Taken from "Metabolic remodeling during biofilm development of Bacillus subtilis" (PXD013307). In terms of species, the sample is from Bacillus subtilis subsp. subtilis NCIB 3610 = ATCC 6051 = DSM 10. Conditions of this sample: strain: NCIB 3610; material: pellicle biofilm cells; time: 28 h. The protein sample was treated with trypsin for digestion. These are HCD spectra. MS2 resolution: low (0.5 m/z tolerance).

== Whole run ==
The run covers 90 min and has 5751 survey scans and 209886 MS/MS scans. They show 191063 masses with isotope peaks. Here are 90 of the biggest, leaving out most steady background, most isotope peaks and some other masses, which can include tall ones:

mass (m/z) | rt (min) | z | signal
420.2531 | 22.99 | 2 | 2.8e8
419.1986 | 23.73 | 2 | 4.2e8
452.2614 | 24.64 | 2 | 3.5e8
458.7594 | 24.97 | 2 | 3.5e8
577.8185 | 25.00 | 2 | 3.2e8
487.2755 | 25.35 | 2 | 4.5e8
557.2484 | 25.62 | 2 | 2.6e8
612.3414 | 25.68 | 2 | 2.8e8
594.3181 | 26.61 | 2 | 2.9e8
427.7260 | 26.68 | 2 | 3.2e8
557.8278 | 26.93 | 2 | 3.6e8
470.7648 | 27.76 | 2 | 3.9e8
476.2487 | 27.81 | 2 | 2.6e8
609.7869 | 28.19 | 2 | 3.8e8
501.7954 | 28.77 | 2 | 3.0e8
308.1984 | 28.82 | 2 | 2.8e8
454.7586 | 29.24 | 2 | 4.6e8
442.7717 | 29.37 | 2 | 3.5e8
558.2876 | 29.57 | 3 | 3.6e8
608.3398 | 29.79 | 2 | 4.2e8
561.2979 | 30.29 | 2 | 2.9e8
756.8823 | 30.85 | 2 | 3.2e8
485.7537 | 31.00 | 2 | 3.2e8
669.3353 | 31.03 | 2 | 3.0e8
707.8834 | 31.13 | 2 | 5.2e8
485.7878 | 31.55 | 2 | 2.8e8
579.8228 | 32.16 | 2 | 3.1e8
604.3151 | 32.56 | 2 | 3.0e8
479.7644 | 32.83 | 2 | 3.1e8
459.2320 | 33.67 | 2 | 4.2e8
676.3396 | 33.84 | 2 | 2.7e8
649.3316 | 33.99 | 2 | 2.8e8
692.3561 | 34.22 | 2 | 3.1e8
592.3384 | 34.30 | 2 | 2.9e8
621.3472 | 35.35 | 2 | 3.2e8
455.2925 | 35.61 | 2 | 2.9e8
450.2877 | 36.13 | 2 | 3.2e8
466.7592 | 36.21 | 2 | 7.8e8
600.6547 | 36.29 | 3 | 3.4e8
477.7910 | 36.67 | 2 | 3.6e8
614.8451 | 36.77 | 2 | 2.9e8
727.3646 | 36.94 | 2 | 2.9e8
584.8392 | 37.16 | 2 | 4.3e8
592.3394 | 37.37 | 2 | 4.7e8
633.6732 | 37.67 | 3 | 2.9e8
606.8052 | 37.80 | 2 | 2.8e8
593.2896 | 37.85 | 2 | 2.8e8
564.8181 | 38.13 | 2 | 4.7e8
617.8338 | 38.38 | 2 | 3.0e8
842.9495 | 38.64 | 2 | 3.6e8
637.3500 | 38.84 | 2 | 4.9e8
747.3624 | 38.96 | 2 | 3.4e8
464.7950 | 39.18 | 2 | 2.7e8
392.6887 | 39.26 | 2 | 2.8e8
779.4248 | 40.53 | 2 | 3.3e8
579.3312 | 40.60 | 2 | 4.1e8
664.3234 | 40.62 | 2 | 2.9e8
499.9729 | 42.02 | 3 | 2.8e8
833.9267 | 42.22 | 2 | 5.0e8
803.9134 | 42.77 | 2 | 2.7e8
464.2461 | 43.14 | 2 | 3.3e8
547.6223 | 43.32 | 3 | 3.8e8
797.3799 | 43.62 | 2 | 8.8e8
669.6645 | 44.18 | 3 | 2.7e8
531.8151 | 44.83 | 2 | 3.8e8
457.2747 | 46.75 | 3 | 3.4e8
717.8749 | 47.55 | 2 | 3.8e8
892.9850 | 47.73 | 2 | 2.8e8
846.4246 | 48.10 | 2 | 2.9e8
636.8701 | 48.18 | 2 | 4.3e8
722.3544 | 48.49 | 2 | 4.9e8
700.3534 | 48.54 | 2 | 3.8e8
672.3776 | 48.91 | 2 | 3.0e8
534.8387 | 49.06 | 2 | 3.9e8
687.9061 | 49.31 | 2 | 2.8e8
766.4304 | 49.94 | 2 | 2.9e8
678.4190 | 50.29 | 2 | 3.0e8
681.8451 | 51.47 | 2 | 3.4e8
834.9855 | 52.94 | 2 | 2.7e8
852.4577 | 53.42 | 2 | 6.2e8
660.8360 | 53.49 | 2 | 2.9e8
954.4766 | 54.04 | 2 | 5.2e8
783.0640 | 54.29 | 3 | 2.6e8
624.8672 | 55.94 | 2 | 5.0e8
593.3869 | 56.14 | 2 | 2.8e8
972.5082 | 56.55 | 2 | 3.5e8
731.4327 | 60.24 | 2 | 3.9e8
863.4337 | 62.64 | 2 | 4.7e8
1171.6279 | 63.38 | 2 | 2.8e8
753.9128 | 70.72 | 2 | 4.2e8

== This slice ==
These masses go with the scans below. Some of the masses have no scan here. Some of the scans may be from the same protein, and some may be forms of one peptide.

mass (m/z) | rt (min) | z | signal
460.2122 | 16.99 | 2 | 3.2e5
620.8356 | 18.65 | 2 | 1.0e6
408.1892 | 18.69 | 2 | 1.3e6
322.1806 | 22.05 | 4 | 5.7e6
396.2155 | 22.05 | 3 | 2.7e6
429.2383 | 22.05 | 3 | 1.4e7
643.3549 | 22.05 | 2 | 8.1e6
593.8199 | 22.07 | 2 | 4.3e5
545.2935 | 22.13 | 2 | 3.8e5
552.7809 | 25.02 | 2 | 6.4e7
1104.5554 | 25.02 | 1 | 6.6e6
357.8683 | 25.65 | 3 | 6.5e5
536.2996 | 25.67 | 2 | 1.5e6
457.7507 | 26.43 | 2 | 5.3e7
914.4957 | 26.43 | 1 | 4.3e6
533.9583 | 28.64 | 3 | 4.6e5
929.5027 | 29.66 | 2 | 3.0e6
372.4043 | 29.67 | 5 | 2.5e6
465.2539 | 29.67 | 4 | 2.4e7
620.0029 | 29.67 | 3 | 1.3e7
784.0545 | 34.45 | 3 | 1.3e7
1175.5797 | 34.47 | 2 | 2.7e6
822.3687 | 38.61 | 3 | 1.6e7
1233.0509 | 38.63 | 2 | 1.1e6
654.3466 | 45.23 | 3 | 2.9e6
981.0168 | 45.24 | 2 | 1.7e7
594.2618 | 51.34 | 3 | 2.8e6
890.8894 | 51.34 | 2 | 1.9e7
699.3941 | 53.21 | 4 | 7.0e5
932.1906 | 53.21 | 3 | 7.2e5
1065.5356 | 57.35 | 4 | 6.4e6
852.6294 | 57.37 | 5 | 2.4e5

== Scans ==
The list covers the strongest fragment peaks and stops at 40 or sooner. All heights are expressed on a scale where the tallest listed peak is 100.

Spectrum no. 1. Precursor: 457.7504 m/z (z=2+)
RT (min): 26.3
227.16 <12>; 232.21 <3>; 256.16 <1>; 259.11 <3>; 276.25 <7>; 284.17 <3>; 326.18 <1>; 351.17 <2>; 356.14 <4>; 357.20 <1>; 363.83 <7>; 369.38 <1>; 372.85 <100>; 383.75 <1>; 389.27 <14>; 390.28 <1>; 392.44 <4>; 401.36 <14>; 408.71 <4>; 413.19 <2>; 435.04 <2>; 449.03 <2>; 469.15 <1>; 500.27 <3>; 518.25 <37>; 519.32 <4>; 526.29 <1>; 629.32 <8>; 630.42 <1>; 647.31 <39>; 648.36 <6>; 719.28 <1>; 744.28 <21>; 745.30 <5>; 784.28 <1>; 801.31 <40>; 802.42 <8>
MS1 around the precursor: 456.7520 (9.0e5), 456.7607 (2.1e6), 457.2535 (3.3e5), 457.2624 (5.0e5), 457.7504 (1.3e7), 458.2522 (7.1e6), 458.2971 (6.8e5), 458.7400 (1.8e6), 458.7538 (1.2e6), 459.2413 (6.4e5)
Best match: LGPEEITR
Assignment confidence: 99%
Protein: DNA-directed RNA polymerase subunit beta (rpoB, P37870)
Explained peaks: y2-NH3 at 259.11 | y2 at 276.25 | y6-H2O 2+ at 363.83 | y6 2+ at 372.85 | y3 at 389.27 | y3 isotope at 390.28 | y7 2+ at 401.36 | y4-H2O at 500.27 | y4 at 518.25 | y4 isotope at 519.32 | y5-H2O at 629.32 | y5-H2O isotope at 630.42 | y5 at 647.31 | y5 isotope at 648.36 | y6 at 744.28 | y6 isotope at 745.30 | y7 at 801.31 | y7 isotope at 802.42

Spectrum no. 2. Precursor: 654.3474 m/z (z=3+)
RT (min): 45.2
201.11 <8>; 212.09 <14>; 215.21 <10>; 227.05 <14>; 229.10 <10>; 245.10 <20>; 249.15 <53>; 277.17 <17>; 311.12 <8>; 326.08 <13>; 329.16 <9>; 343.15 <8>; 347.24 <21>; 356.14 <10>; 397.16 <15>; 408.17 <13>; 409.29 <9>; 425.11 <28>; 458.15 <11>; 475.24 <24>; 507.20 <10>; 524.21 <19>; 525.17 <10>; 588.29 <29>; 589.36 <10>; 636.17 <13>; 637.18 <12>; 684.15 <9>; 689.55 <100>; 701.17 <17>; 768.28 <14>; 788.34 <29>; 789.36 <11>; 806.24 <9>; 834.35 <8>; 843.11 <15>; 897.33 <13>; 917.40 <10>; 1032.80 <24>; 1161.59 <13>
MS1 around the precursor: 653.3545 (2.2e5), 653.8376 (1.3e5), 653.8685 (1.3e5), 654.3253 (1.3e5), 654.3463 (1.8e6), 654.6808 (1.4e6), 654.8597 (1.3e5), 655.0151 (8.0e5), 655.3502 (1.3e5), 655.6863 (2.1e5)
Best match: LYPNGGVVEDEVTLQSIK
Assignment confidence: 99%
Protein: DNA-directed RNA polymerase subunit beta (rpoB, P37870)
Explained peaks: a2 at 249.15 | b2 at 277.17 | y3-H2O at 329.16 | y3 at 347.24 | b3-H2O at 356.14 | y4 at 475.24 | y5 at 588.29 | y5 isotope at 589.36 | y6 at 689.55 | b7 at 701.17 | y7 at 788.34 | y7 isotope at 789.36 | y16 2+ at 843.11 | y8 at 917.40 | y10 at 1161.59

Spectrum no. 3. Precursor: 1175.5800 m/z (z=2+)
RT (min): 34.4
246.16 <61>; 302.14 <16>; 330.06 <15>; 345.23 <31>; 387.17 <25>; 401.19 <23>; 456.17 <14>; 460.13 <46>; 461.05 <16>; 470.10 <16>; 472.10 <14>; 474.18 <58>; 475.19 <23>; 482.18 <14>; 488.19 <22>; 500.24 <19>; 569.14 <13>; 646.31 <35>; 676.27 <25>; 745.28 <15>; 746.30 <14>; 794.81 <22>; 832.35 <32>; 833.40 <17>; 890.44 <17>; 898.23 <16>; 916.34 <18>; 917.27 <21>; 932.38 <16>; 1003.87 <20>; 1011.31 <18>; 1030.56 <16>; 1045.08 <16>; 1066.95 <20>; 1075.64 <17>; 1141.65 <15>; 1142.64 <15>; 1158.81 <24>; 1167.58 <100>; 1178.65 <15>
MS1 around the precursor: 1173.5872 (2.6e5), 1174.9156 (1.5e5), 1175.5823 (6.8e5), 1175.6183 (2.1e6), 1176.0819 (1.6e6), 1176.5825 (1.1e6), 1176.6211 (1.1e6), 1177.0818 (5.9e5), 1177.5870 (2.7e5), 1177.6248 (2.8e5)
Best match: SNQGTC[Carbamidomethyl]YNQRPIVSVGDEVVK
Assignment confidence: 99%
Protein: DNA-directed RNA polymerase subunit beta (rpoB, P37870)
Explained peaks: y2 at 246.16 | a3 at 302.14 | b3 at 330.06 | y3 at 345.23 | b4 at 387.17 | y4-H2O at 456.17 | a5 at 460.13 | b5-H2O at 470.10 | y4 at 474.18 | y4 isotope at 475.19 | b5 at 488.19 | y6 at 646.31 | y7 at 745.28 | y8 at 832.35 | y8 isotope at 833.40 | y11 at 1141.65

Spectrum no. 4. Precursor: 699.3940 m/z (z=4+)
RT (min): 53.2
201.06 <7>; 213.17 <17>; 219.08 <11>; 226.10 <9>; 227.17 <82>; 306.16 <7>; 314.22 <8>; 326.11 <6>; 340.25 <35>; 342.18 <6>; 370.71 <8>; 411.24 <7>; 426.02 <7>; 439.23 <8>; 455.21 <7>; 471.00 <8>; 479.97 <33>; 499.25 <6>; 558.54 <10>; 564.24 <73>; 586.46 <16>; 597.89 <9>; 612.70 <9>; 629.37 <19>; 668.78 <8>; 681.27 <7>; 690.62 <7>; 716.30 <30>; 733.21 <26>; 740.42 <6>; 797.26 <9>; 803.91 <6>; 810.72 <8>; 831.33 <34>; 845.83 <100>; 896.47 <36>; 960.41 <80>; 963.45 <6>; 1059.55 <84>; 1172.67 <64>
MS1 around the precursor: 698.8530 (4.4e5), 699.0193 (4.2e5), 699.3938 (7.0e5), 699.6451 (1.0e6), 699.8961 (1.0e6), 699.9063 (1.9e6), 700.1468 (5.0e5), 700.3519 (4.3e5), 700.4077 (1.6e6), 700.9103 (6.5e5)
Best match: MSIQDTNTITPQQLINIRPVIASIK
Assignment confidence: 90%
Protein: DNA-directed RNA polymerase subunit beta (rpoB, P37870)
Explained peaks: b2-H2O at 201.06 | b2 at 219.08 | b3-H2O at 314.22 | y15 3+ at 564.24 | y16 3+ at 597.89 | y11 2+ at 612.70 | y12 2+ at 668.78 | y13 2+ at 733.21 | y14 2+ at 797.26 | y15 2+ at 845.83 | y16 2+ at 896.47

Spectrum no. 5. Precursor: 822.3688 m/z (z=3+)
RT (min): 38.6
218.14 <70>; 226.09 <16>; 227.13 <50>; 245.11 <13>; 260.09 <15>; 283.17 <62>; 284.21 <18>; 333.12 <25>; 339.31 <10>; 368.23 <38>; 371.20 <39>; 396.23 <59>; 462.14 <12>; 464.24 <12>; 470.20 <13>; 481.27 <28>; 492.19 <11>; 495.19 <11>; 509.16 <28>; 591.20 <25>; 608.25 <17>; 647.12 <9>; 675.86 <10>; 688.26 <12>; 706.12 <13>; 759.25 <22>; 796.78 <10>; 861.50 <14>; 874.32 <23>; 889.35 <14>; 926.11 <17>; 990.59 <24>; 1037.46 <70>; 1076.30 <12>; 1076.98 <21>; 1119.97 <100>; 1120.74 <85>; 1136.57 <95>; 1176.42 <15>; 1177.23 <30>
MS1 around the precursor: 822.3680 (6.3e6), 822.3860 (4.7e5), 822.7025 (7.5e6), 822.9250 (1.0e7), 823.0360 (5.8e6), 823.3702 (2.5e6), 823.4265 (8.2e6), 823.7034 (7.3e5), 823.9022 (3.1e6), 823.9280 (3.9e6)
Best match: ILSGDEEEIEMRDLEDEEDAK
Assignment confidence: 99%
Protein: DNA-directed RNA polymerase subunit beta (rpoB, P37870)
Explained peaks: y2 at 218.14 | b2 at 227.13 | y3 at 333.12 | b4 at 371.20 | y4 at 462.14 | y5 at 591.20 | y11 2+ at 675.86 | y6-H2O at 688.26 | y6 at 706.12 | b13 2+ at 759.25 | y13 2+ at 796.78 | y14 2+ at 861.50 | y15 2+ at 926.11 | y16 2+ at 990.59 | y18 2+ at 1076.30 | y19 2+ at 1119.97 | y20 2+ at 1176.42

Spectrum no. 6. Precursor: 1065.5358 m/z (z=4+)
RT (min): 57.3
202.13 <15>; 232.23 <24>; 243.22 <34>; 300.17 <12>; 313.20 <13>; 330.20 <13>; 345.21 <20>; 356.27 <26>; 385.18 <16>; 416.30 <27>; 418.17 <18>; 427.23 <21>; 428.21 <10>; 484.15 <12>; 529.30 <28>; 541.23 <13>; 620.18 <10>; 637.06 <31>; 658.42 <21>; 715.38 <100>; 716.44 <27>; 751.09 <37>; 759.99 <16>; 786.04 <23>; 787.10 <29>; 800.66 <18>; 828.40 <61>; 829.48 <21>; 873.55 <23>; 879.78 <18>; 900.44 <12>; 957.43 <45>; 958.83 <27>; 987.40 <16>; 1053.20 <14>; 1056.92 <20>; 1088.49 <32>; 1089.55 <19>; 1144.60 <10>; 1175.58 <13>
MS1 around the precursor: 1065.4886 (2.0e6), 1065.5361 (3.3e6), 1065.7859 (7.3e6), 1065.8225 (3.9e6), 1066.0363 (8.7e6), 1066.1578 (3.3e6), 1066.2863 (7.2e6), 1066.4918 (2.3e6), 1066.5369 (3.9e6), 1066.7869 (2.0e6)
Best match: SNQGTC[Carbamidomethyl]YNQRPIVSVGDEVVKGEILADGPSMELGELALGR
Assignment confidence: 90%
Protein: DNA-directed RNA polymerase subunit beta (rpoB, P37870)
Explained peaks: b2 at 202.13 | y2 at 232.23 | b3 at 330.20 | y3 at 345.21 | y4 at 416.30 | y5 at 529.30 | a6 at 620.18 | y12 2+ at 637.06 | y6 at 658.42 | y7 at 715.38 | y7 isotope at 716.44 | b13 2+ at 759.99 | y8 at 828.40 | y8 isotope at 829.48 | y9 at 957.43 | b19 2+ or b9 at 1053.20 | y10 at 1088.49 | y10 isotope at 1089.55 | y11 at 1175.58

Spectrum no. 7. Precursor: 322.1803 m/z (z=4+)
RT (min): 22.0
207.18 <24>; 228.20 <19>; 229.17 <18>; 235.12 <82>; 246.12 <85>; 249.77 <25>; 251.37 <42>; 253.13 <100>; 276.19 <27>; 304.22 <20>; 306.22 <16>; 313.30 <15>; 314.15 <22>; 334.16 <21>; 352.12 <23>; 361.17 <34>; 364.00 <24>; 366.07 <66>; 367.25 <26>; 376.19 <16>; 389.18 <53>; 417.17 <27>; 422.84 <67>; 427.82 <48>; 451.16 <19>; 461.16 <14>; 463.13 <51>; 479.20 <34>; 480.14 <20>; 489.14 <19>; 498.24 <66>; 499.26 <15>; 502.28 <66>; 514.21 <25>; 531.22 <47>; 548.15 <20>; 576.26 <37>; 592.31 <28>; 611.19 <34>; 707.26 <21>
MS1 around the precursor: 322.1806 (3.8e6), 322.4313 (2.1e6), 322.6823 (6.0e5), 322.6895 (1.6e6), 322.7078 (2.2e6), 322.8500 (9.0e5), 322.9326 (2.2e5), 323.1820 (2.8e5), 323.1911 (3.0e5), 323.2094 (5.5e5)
Best match: VPHGGGGIIHDVK
Assignment confidence: 99%
Protein: DNA-directed RNA polymerase subunit beta (rpoB, P37870)
Explained peaks: y2-H2O at 228.20 | y2 at 246.12 | y4 2+ at 249.77 | b6 2+ at 253.13 | a3 or y5 2+ at 306.22 | b3 at 334.16 | y3 at 361.17 | y11 3+ at 364.00 | b10 2+ at 463.13 | y4 at 498.24 | y4 isotope at 499.26 | y5 at 611.19

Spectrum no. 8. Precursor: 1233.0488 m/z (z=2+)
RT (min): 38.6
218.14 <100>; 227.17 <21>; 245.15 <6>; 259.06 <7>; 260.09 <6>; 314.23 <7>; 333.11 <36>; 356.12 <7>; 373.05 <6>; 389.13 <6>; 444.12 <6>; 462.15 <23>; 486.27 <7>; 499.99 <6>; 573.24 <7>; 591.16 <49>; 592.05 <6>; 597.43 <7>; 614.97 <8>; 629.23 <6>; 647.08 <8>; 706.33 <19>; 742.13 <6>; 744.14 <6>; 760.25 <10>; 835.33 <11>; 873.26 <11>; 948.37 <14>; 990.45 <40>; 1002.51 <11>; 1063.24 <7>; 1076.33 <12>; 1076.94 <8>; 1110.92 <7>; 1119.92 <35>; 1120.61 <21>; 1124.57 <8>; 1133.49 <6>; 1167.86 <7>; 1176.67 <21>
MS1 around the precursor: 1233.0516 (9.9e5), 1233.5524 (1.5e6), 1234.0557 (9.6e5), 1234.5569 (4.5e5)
Same neutral mass as scan 5, in a different charge state and at about the same time. The peaks in common include that scan's y3, y4, y5, y6, y16 2+, y18 2+, y19 2+ and y20 2+.
Best match: ILSGDEEEIEMRDLEDEEDAK
Assignment confidence: 99%
Protein: DNA-directed RNA polymerase subunit beta (rpoB, P37870)
Explained peaks: y2 at 218.14 | b2 at 227.17 | b3 at 314.23 | y3 at 333.11 | y4-H2O at 444.12 | y4 at 462.15 | b5 at 486.27 | y5-H2O at 573.24 | y5 at 591.16 | y5 isotope at 592.05 | y6 at 706.33 | y7 at 835.33 | b8 at 873.26 | y8 at 948.37 | y16 2+ at 990.45 | b17 2+ at 1002.51 | y18 2+ at 1076.33 | y19-H2O 2+ at 1110.92 | y19 2+ at 1119.92 | b19 2+ at 1124.57 | y20 2+ at 1176.67

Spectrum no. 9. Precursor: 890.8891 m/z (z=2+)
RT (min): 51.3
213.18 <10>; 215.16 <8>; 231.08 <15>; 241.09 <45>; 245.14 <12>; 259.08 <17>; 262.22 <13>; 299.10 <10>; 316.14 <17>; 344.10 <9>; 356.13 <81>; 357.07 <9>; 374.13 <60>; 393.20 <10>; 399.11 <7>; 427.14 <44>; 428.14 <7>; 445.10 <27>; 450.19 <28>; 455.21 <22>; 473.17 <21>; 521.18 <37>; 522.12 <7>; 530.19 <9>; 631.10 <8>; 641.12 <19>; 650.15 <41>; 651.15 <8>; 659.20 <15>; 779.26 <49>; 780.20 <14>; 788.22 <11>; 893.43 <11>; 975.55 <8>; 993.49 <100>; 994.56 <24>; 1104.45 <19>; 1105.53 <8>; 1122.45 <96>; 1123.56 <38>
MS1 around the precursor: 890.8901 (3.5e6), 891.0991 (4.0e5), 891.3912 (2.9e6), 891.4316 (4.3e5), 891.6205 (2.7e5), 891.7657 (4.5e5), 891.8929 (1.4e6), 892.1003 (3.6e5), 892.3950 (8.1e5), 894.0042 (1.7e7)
Best match: EEDVWETLEEAGMSR
Assignment confidence: 99%
Protein: DNA-directed RNA polymerase subunit beta (rpoB, P37870)
Explained peaks: a2 at 231.08 | b2-H2O at 241.09 | y2-NH3 at 245.14 | b2 at 259.08 | y2 at 262.22 | b3-H2O at 356.13 | b3-H2O isotope at 357.07 | b3 at 374.13 | y3 at 393.20 | a4 at 445.10 | y4 at 450.19 | b4-H2O at 455.21 | b4 at 473.17 | y5 at 521.18 | y5 isotope at 522.12 | b5-H2O at 641.12 | y6 at 650.15 | y6 isotope at 651.15 | b5 at 659.20 | y7 at 779.26 | y7 isotope at 780.20 | b6 at 788.22 | y9 at 993.49 | y9 isotope at 994.56 | y10-H2O at 1104.45 | y10 at 1122.45 | y10 isotope at 1123.56

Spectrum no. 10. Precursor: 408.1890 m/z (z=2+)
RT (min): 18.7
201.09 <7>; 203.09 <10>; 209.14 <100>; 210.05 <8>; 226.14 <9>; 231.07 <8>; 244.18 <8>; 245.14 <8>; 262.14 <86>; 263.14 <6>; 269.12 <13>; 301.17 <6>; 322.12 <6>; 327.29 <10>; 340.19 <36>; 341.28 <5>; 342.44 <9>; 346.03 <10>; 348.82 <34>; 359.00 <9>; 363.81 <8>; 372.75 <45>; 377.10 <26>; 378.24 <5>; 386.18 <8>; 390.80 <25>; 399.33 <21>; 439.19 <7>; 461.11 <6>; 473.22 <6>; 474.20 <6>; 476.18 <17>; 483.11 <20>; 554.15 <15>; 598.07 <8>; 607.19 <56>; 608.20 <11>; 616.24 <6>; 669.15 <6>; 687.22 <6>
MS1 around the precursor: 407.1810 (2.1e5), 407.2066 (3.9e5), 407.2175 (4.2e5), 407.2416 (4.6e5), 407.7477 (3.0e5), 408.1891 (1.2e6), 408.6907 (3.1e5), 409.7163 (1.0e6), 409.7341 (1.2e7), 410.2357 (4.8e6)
Best match: AHMVDDK
Assignment confidence: 99%
Protein: DNA-directed RNA polymerase subunit beta (rpoB, P37870)
Explained peaks: b2 at 209.14 | y2-H2O at 244.18 | y2 at 262.14 | b3-H2O at 322.12 | b3 at 340.19 | y6-H2O 2+ at 363.81 | y6 2+ at 372.75 | y3 at 377.10 | y3 isotope at 378.24 | precursor-H2O 2+ at 399.33 | b4 at 439.19 | y4 at 476.18 | b5 at 554.15 | y5 at 607.19 | y5 isotope at 608.20 | b6 at 669.15

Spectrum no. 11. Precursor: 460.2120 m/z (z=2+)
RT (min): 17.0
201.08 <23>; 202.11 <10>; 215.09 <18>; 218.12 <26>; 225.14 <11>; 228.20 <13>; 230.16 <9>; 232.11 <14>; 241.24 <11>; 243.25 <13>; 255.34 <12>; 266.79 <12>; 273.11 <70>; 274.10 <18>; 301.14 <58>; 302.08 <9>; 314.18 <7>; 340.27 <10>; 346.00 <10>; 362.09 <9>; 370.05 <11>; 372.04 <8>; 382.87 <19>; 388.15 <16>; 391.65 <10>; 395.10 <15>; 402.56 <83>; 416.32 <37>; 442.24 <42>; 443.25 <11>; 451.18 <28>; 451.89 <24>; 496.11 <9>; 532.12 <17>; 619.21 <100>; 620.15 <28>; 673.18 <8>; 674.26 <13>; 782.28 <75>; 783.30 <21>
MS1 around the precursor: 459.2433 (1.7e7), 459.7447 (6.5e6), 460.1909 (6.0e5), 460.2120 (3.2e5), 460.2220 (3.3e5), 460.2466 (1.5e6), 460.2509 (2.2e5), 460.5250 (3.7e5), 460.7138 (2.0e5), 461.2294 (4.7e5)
Best match: HYSHYGR
Assignment confidence: 99%
Protein: DNA-directed RNA polymerase subunit beta (rpoB, P37870)
Explained peaks: y2-NH3 at 215.09 | y2 at 232.11 | y4 2+ at 266.79 | a2 at 273.11 | b2 at 301.14 | b3-H2O at 370.05 | b3 at 388.15 | y6 2+ at 391.65 | y3 at 395.10 | precursor-H2O 2+ at 451.18 | y4 at 532.12 | y5 at 619.21 | y5 isotope at 620.15 | y6 at 782.28 | y6 isotope at 783.30

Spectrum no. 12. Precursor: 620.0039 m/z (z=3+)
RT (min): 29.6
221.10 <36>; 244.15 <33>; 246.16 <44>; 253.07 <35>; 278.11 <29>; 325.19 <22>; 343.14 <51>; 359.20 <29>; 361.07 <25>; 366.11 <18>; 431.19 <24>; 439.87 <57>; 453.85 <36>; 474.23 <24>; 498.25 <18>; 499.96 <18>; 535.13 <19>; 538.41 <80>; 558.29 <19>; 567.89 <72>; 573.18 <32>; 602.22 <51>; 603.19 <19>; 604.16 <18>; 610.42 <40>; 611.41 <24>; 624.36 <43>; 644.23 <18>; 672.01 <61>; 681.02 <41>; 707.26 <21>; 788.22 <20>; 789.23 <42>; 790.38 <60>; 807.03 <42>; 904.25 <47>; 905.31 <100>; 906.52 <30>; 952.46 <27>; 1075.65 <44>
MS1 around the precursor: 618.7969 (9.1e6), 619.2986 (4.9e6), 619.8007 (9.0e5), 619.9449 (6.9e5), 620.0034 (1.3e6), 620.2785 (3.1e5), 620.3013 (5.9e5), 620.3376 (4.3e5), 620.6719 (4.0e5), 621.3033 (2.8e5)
Against scan 7, the neutral mass is about 572.30 Da heavier. Shared peaks include that scan's y2, y3 and y4.
Best match: DTSLRVPHGGGGIIHDVK
Assignment confidence: 90%
Protein: DNA-directed RNA polymerase subunit beta (rpoB, P37870)
Explained peaks: y2 at 246.16 | y3 at 361.07 | b8 2+ at 453.85 | y4 at 498.25 | b15 3+ at 499.96 | b16 3+ at 538.41 | b12 2+ at 567.89 | b5 at 573.18 | b13 2+ at 624.36 | a6 at 644.23 | b14 2+ at 681.02 | y6-NH3 at 707.26 | b16 2+ at 807.03 | y10 at 952.46

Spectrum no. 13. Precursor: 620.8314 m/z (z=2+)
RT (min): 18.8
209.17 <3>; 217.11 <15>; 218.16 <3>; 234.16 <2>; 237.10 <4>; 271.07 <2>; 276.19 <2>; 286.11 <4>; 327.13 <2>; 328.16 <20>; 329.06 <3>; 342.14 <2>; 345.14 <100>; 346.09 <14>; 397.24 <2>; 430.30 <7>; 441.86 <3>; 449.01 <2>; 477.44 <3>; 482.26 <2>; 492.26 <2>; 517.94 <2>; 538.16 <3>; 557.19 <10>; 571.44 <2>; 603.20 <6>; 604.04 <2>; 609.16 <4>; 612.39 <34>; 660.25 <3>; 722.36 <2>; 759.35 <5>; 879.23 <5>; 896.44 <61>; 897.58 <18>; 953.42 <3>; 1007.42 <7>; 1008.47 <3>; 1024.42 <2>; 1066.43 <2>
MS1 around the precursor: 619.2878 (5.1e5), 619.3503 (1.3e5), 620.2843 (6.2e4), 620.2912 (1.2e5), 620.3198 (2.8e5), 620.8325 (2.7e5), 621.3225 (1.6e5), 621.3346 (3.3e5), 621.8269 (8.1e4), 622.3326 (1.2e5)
Best match: DTKLGPEE[Dehydrated]ITR
Assignment confidence: 30%
Other contenders: DTKLGPE[Dehydrated]EITR - 30%; DTKLGPEEIT[Dehydrated]R - 25%
Protein: DNA-directed RNA polymerase subunit beta (rpoB, P37870)
Explained peaks for the first candidate: b2 at 217.11 | y2 at 276.19 | b3-H2O at 327.13 | b3-NH3 at 328.16 | b3 at 345.14 | a4 at 430.30 | y4-H2O at 482.26 | y8 at 896.44 | y8 isotope at 897.58 | y9-NH3 at 1007.42 | y9-NH3 isotope at 1008.47

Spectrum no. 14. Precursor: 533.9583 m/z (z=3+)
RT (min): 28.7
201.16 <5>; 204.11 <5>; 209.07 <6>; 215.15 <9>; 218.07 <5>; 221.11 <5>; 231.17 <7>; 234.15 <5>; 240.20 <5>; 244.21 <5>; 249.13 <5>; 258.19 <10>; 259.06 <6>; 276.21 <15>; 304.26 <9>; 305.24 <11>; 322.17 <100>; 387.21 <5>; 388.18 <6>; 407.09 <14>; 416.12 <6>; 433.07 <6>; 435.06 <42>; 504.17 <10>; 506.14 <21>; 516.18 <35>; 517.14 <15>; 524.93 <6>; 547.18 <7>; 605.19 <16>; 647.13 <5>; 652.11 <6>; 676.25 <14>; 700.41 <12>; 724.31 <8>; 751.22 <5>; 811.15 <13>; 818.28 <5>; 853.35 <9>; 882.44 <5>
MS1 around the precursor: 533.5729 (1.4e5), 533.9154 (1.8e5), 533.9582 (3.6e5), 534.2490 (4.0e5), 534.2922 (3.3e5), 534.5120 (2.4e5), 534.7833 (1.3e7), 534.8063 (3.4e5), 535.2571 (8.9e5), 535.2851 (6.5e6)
Best match: VTPK[Butyryl]GVTELTAEER
Assignment confidence: 75%
Protein: DNA-directed RNA polymerase subunit beta (rpoB, P37870), if the peptide is right
Explained peaks: b2 at 201.16 | y2 at 304.26 | y3-NH3 at 416.12 | y3 at 433.07 | y11 3+ at 435.06 | y4 at 504.17 | y5 at 605.19 | y12 2+ at 700.41 | b8 at 882.44

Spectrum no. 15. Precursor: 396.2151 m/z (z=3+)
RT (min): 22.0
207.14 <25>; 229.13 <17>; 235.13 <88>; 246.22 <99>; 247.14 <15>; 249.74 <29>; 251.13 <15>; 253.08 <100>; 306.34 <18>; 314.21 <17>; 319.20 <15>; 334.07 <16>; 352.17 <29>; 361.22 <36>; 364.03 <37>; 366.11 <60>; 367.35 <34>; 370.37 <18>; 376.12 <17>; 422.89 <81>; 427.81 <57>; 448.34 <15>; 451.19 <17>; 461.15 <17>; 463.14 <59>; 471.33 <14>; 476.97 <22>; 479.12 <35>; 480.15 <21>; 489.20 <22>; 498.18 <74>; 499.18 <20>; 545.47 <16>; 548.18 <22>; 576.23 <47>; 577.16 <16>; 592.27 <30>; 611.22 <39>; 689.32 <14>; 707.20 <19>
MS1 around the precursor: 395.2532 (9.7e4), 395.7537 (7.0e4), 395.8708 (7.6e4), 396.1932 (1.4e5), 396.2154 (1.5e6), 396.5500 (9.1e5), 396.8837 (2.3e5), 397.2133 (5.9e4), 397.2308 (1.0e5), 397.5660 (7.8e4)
Against scan 7, the neutral mass is about 99.07 Da lighter. The two peak together, so the shorter may have broken off the longer in the ion source. Recurring here: scan 7's y2, y3, y4, y4 2+, y5 and y11 3+. Moved by the same mass: that scan's b3 to 235.13 (b2 here).
Best match: PHGGGGIIHDVK
Assignment confidence: 99%
Protein: DNA-directed RNA polymerase subunit beta (rpoB, P37870)
Explained peaks: a2 at 207.14 | y2-NH3 at 229.13 | b2 at 235.13 | y2 at 246.22 | y4 2+ at 249.74 | y5 2+ at 306.34 | y3 at 361.22 | y11 3+ at 364.03 | y9 2+ at 448.34 | b6 at 463.14 | b10 2+ at 471.33 | y10 2+ at 476.97 | y4 at 498.18 | y4 isotope at 499.18 | y11 2+ at 545.47 | b7 at 576.23 | b7 isotope at 577.16 | y5 at 611.22 | b8 at 689.32

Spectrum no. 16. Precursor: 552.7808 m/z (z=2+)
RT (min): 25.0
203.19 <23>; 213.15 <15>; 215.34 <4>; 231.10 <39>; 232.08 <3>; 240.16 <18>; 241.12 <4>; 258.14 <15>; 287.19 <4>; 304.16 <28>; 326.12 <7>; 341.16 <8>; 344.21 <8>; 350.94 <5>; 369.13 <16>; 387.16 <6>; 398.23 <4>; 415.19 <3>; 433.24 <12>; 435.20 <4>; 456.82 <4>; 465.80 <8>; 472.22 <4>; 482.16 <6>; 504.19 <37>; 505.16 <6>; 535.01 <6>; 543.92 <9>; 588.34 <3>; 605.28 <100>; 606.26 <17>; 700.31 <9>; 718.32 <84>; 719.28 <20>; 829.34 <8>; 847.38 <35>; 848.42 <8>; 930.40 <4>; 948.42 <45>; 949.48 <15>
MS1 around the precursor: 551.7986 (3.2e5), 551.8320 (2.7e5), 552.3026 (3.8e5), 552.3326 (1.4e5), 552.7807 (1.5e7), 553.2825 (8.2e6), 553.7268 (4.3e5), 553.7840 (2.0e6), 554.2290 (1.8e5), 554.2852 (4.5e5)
Best match: GVTELTAEER
Assignment confidence: 99%
Protein: DNA-directed RNA polymerase subunit beta (rpoB, P37870)
Explained peaks: b3-H2O at 240.16 | b3 at 258.14 | y2-NH3 at 287.19 | y2 at 304.16 | b4-H2O at 369.13 | b4 at 387.16 | y3 at 433.24 | y8-H2O 2+ at 465.80 | a5 at 472.22 | b5-H2O at 482.16 | y4 at 504.19 | y4 isotope at 505.16 | precursor-H2O 2+ at 543.92 | y5-NH3 at 588.34 | y5 at 605.28 | y5 isotope at 606.26 | y6-H2O at 700.31 | y6 at 718.32 | y6 isotope at 719.28 | y7-H2O at 829.34 | y7 at 847.38 | y7 isotope at 848.42 | y8 at 948.42 | y8 isotope at 949.48

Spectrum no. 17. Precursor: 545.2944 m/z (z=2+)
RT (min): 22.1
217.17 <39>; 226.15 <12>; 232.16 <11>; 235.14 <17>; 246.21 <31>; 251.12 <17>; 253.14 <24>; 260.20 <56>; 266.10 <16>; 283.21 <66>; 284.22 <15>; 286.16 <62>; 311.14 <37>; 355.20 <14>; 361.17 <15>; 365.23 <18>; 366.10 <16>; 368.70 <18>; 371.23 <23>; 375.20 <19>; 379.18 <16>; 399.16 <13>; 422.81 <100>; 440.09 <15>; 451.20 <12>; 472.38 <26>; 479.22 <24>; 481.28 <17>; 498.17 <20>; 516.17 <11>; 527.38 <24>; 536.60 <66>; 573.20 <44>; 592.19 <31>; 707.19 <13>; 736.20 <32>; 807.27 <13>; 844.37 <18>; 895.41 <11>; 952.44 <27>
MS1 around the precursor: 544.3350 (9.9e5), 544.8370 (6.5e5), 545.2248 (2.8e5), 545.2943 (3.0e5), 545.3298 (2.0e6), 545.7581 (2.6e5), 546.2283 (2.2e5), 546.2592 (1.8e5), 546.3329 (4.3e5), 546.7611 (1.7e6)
Compared with scan 15, the neutral mass is about 97.05 Da lighter. Shared peaks include that scan's y2, y3 and y4. Moved by the same mass, divided by the ion's charge: that scan's b7 to 479.22 (b6 here), b8 to 592.19 (b7 here), b10 2+ to 422.81 (b9 2+ here).
Best match: HGGGGIIHDVK
Assignment confidence: 99%
Protein: DNA-directed RNA polymerase subunit beta (rpoB, P37870)
Explained peaks: y2 at 246.21 | y3 at 361.17 | b8 2+ at 365.23 | b9 2+ at 422.81 | a6 at 451.20 | b10 2+ at 472.38 | b6 at 479.22 | y4-NH3 at 481.28 | y4 at 498.17 | precursor-H2O 2+ at 536.60 | b7 at 592.19 | b9 at 844.37 | y9 at 895.41 | y10 at 952.44

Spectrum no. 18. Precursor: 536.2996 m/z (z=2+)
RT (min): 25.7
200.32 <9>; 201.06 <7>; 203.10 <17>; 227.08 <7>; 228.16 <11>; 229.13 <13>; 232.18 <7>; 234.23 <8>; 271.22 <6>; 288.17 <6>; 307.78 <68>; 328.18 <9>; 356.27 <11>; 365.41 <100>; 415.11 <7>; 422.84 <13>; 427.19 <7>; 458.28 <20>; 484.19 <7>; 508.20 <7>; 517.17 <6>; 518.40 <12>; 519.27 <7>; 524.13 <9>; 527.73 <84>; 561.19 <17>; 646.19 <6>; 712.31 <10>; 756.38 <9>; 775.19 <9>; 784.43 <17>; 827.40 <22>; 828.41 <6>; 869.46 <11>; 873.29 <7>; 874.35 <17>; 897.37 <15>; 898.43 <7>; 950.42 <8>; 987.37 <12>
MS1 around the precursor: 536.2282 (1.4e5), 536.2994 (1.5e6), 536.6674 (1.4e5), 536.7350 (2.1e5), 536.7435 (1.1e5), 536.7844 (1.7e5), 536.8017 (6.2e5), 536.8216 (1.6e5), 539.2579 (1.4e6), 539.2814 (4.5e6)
Best match: NLDDRGIIR
Assignment confidence: 99%
Protein: DNA-directed RNA polymerase subunit beta (rpoB, P37870)
Explained peaks: b2 at 228.16 | y2-NH3 at 271.22 | y2 at 288.17 | y5 2+ or b5 2+ at 307.78 | y6-H2O 2+ at 356.27 | y6 2+ at 365.41 | y7 2+ at 422.84 | y4 at 458.28 | precursor-H2O 2+ at 527.73 | a7 at 756.38 | b7 at 784.43 | y7-NH3 at 827.40 | y7-NH3 isotope at 828.41 | a8 at 869.46 | b8 at 897.37 | b8 isotope at 898.43

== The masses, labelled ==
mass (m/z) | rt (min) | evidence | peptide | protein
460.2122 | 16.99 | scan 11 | HYSHYGR | rpoB
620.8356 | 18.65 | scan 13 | DTKLGPEE[Dehydrated]ITR (site uncertain) | rpoB
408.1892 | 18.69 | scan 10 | AHMVDDK | rpoB
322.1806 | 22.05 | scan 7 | VPHGGGGIIHDVK | rpoB
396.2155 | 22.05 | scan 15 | PHGGGGIIHDVK | rpoB
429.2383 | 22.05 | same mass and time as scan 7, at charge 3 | VPHGGGGIIHDVK | rpoB
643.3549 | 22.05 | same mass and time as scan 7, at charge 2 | VPHGGGGIIHDVK | rpoB
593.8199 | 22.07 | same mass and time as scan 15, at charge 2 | PHGGGGIIHDVK | rpoB
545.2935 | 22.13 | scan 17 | HGGGGIIHDVK | rpoB
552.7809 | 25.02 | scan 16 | GVTELTAEER | rpoB
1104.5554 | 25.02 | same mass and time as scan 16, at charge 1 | GVTELTAEER | rpoB
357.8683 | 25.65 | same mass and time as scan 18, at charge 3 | NLDDRGIIR | rpoB
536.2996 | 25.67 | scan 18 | NLDDRGIIR | rpoB
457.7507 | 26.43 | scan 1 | LGPEEITR | rpoB
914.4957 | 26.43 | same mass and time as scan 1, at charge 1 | LGPEEITR | rpoB
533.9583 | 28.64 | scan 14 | VTPK[Butyryl]GVTELTAEER (uncertain) | rpoB, if the peptide is right
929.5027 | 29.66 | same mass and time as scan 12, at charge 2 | DTSLRVPHGGGGIIHDVK | rpoB
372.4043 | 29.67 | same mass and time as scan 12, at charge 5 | DTSLRVPHGGGGIIHDVK | rpoB
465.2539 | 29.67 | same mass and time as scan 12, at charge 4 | DTSLRVPHGGGGIIHDVK | rpoB
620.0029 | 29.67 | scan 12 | DTSLRVPHGGGGIIHDVK | rpoB
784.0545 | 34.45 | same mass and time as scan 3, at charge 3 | SNQGTC[Carbamidomethyl]YNQRPIVSVGDEVVK | rpoB
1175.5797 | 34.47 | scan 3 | SNQGTC[Carbamidomethyl]YNQRPIVSVGDEVVK | rpoB
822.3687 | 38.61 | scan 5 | ILSGDEEEIEMRDLEDEEDAK | rpoB
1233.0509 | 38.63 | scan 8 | ILSGDEEEIEMRDLEDEEDAK | rpoB
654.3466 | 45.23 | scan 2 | LYPNGGVVEDEVTLQSIK | rpoB
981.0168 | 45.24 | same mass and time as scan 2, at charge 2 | LYPNGGVVEDEVTLQSIK | rpoB
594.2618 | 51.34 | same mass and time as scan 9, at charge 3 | EEDVWETLEEAGMSR | rpoB
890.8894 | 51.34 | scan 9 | EEDVWETLEEAGMSR | rpoB
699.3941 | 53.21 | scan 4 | MSIQDTNTITPQQLINIRPVIASIK | rpoB
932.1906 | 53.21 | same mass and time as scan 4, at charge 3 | MSIQDTNTITPQQLINIRPVIASIK | rpoB
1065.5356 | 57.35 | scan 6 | SNQGTC[Carbamidomethyl]YNQRPIVSVGDEVVKGEILADGPSMELGELALGR | rpoB
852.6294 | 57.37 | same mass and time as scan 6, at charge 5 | SNQGTC[Carbamidomethyl]YNQRPIVSVGDEVVKGEILADGPSMELGELALGR | rpoB

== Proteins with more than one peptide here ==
- Scans 1, 2, 3, 4, 5, 6, 7, 8, 9, 10, 11, 12, 13, 15, 16, 17 and 18: 16 peptides of DNA-directed RNA polymerase subunit beta (rpoB, P37870). These scans cover residues 331-348, 435-459, 507-513, 718-757, 801-811, 823-831, 850-859, 874-891, 997-1011, 1041-1047 and 1144-1164 of its 1193 residues. Scan 14 may belong here too.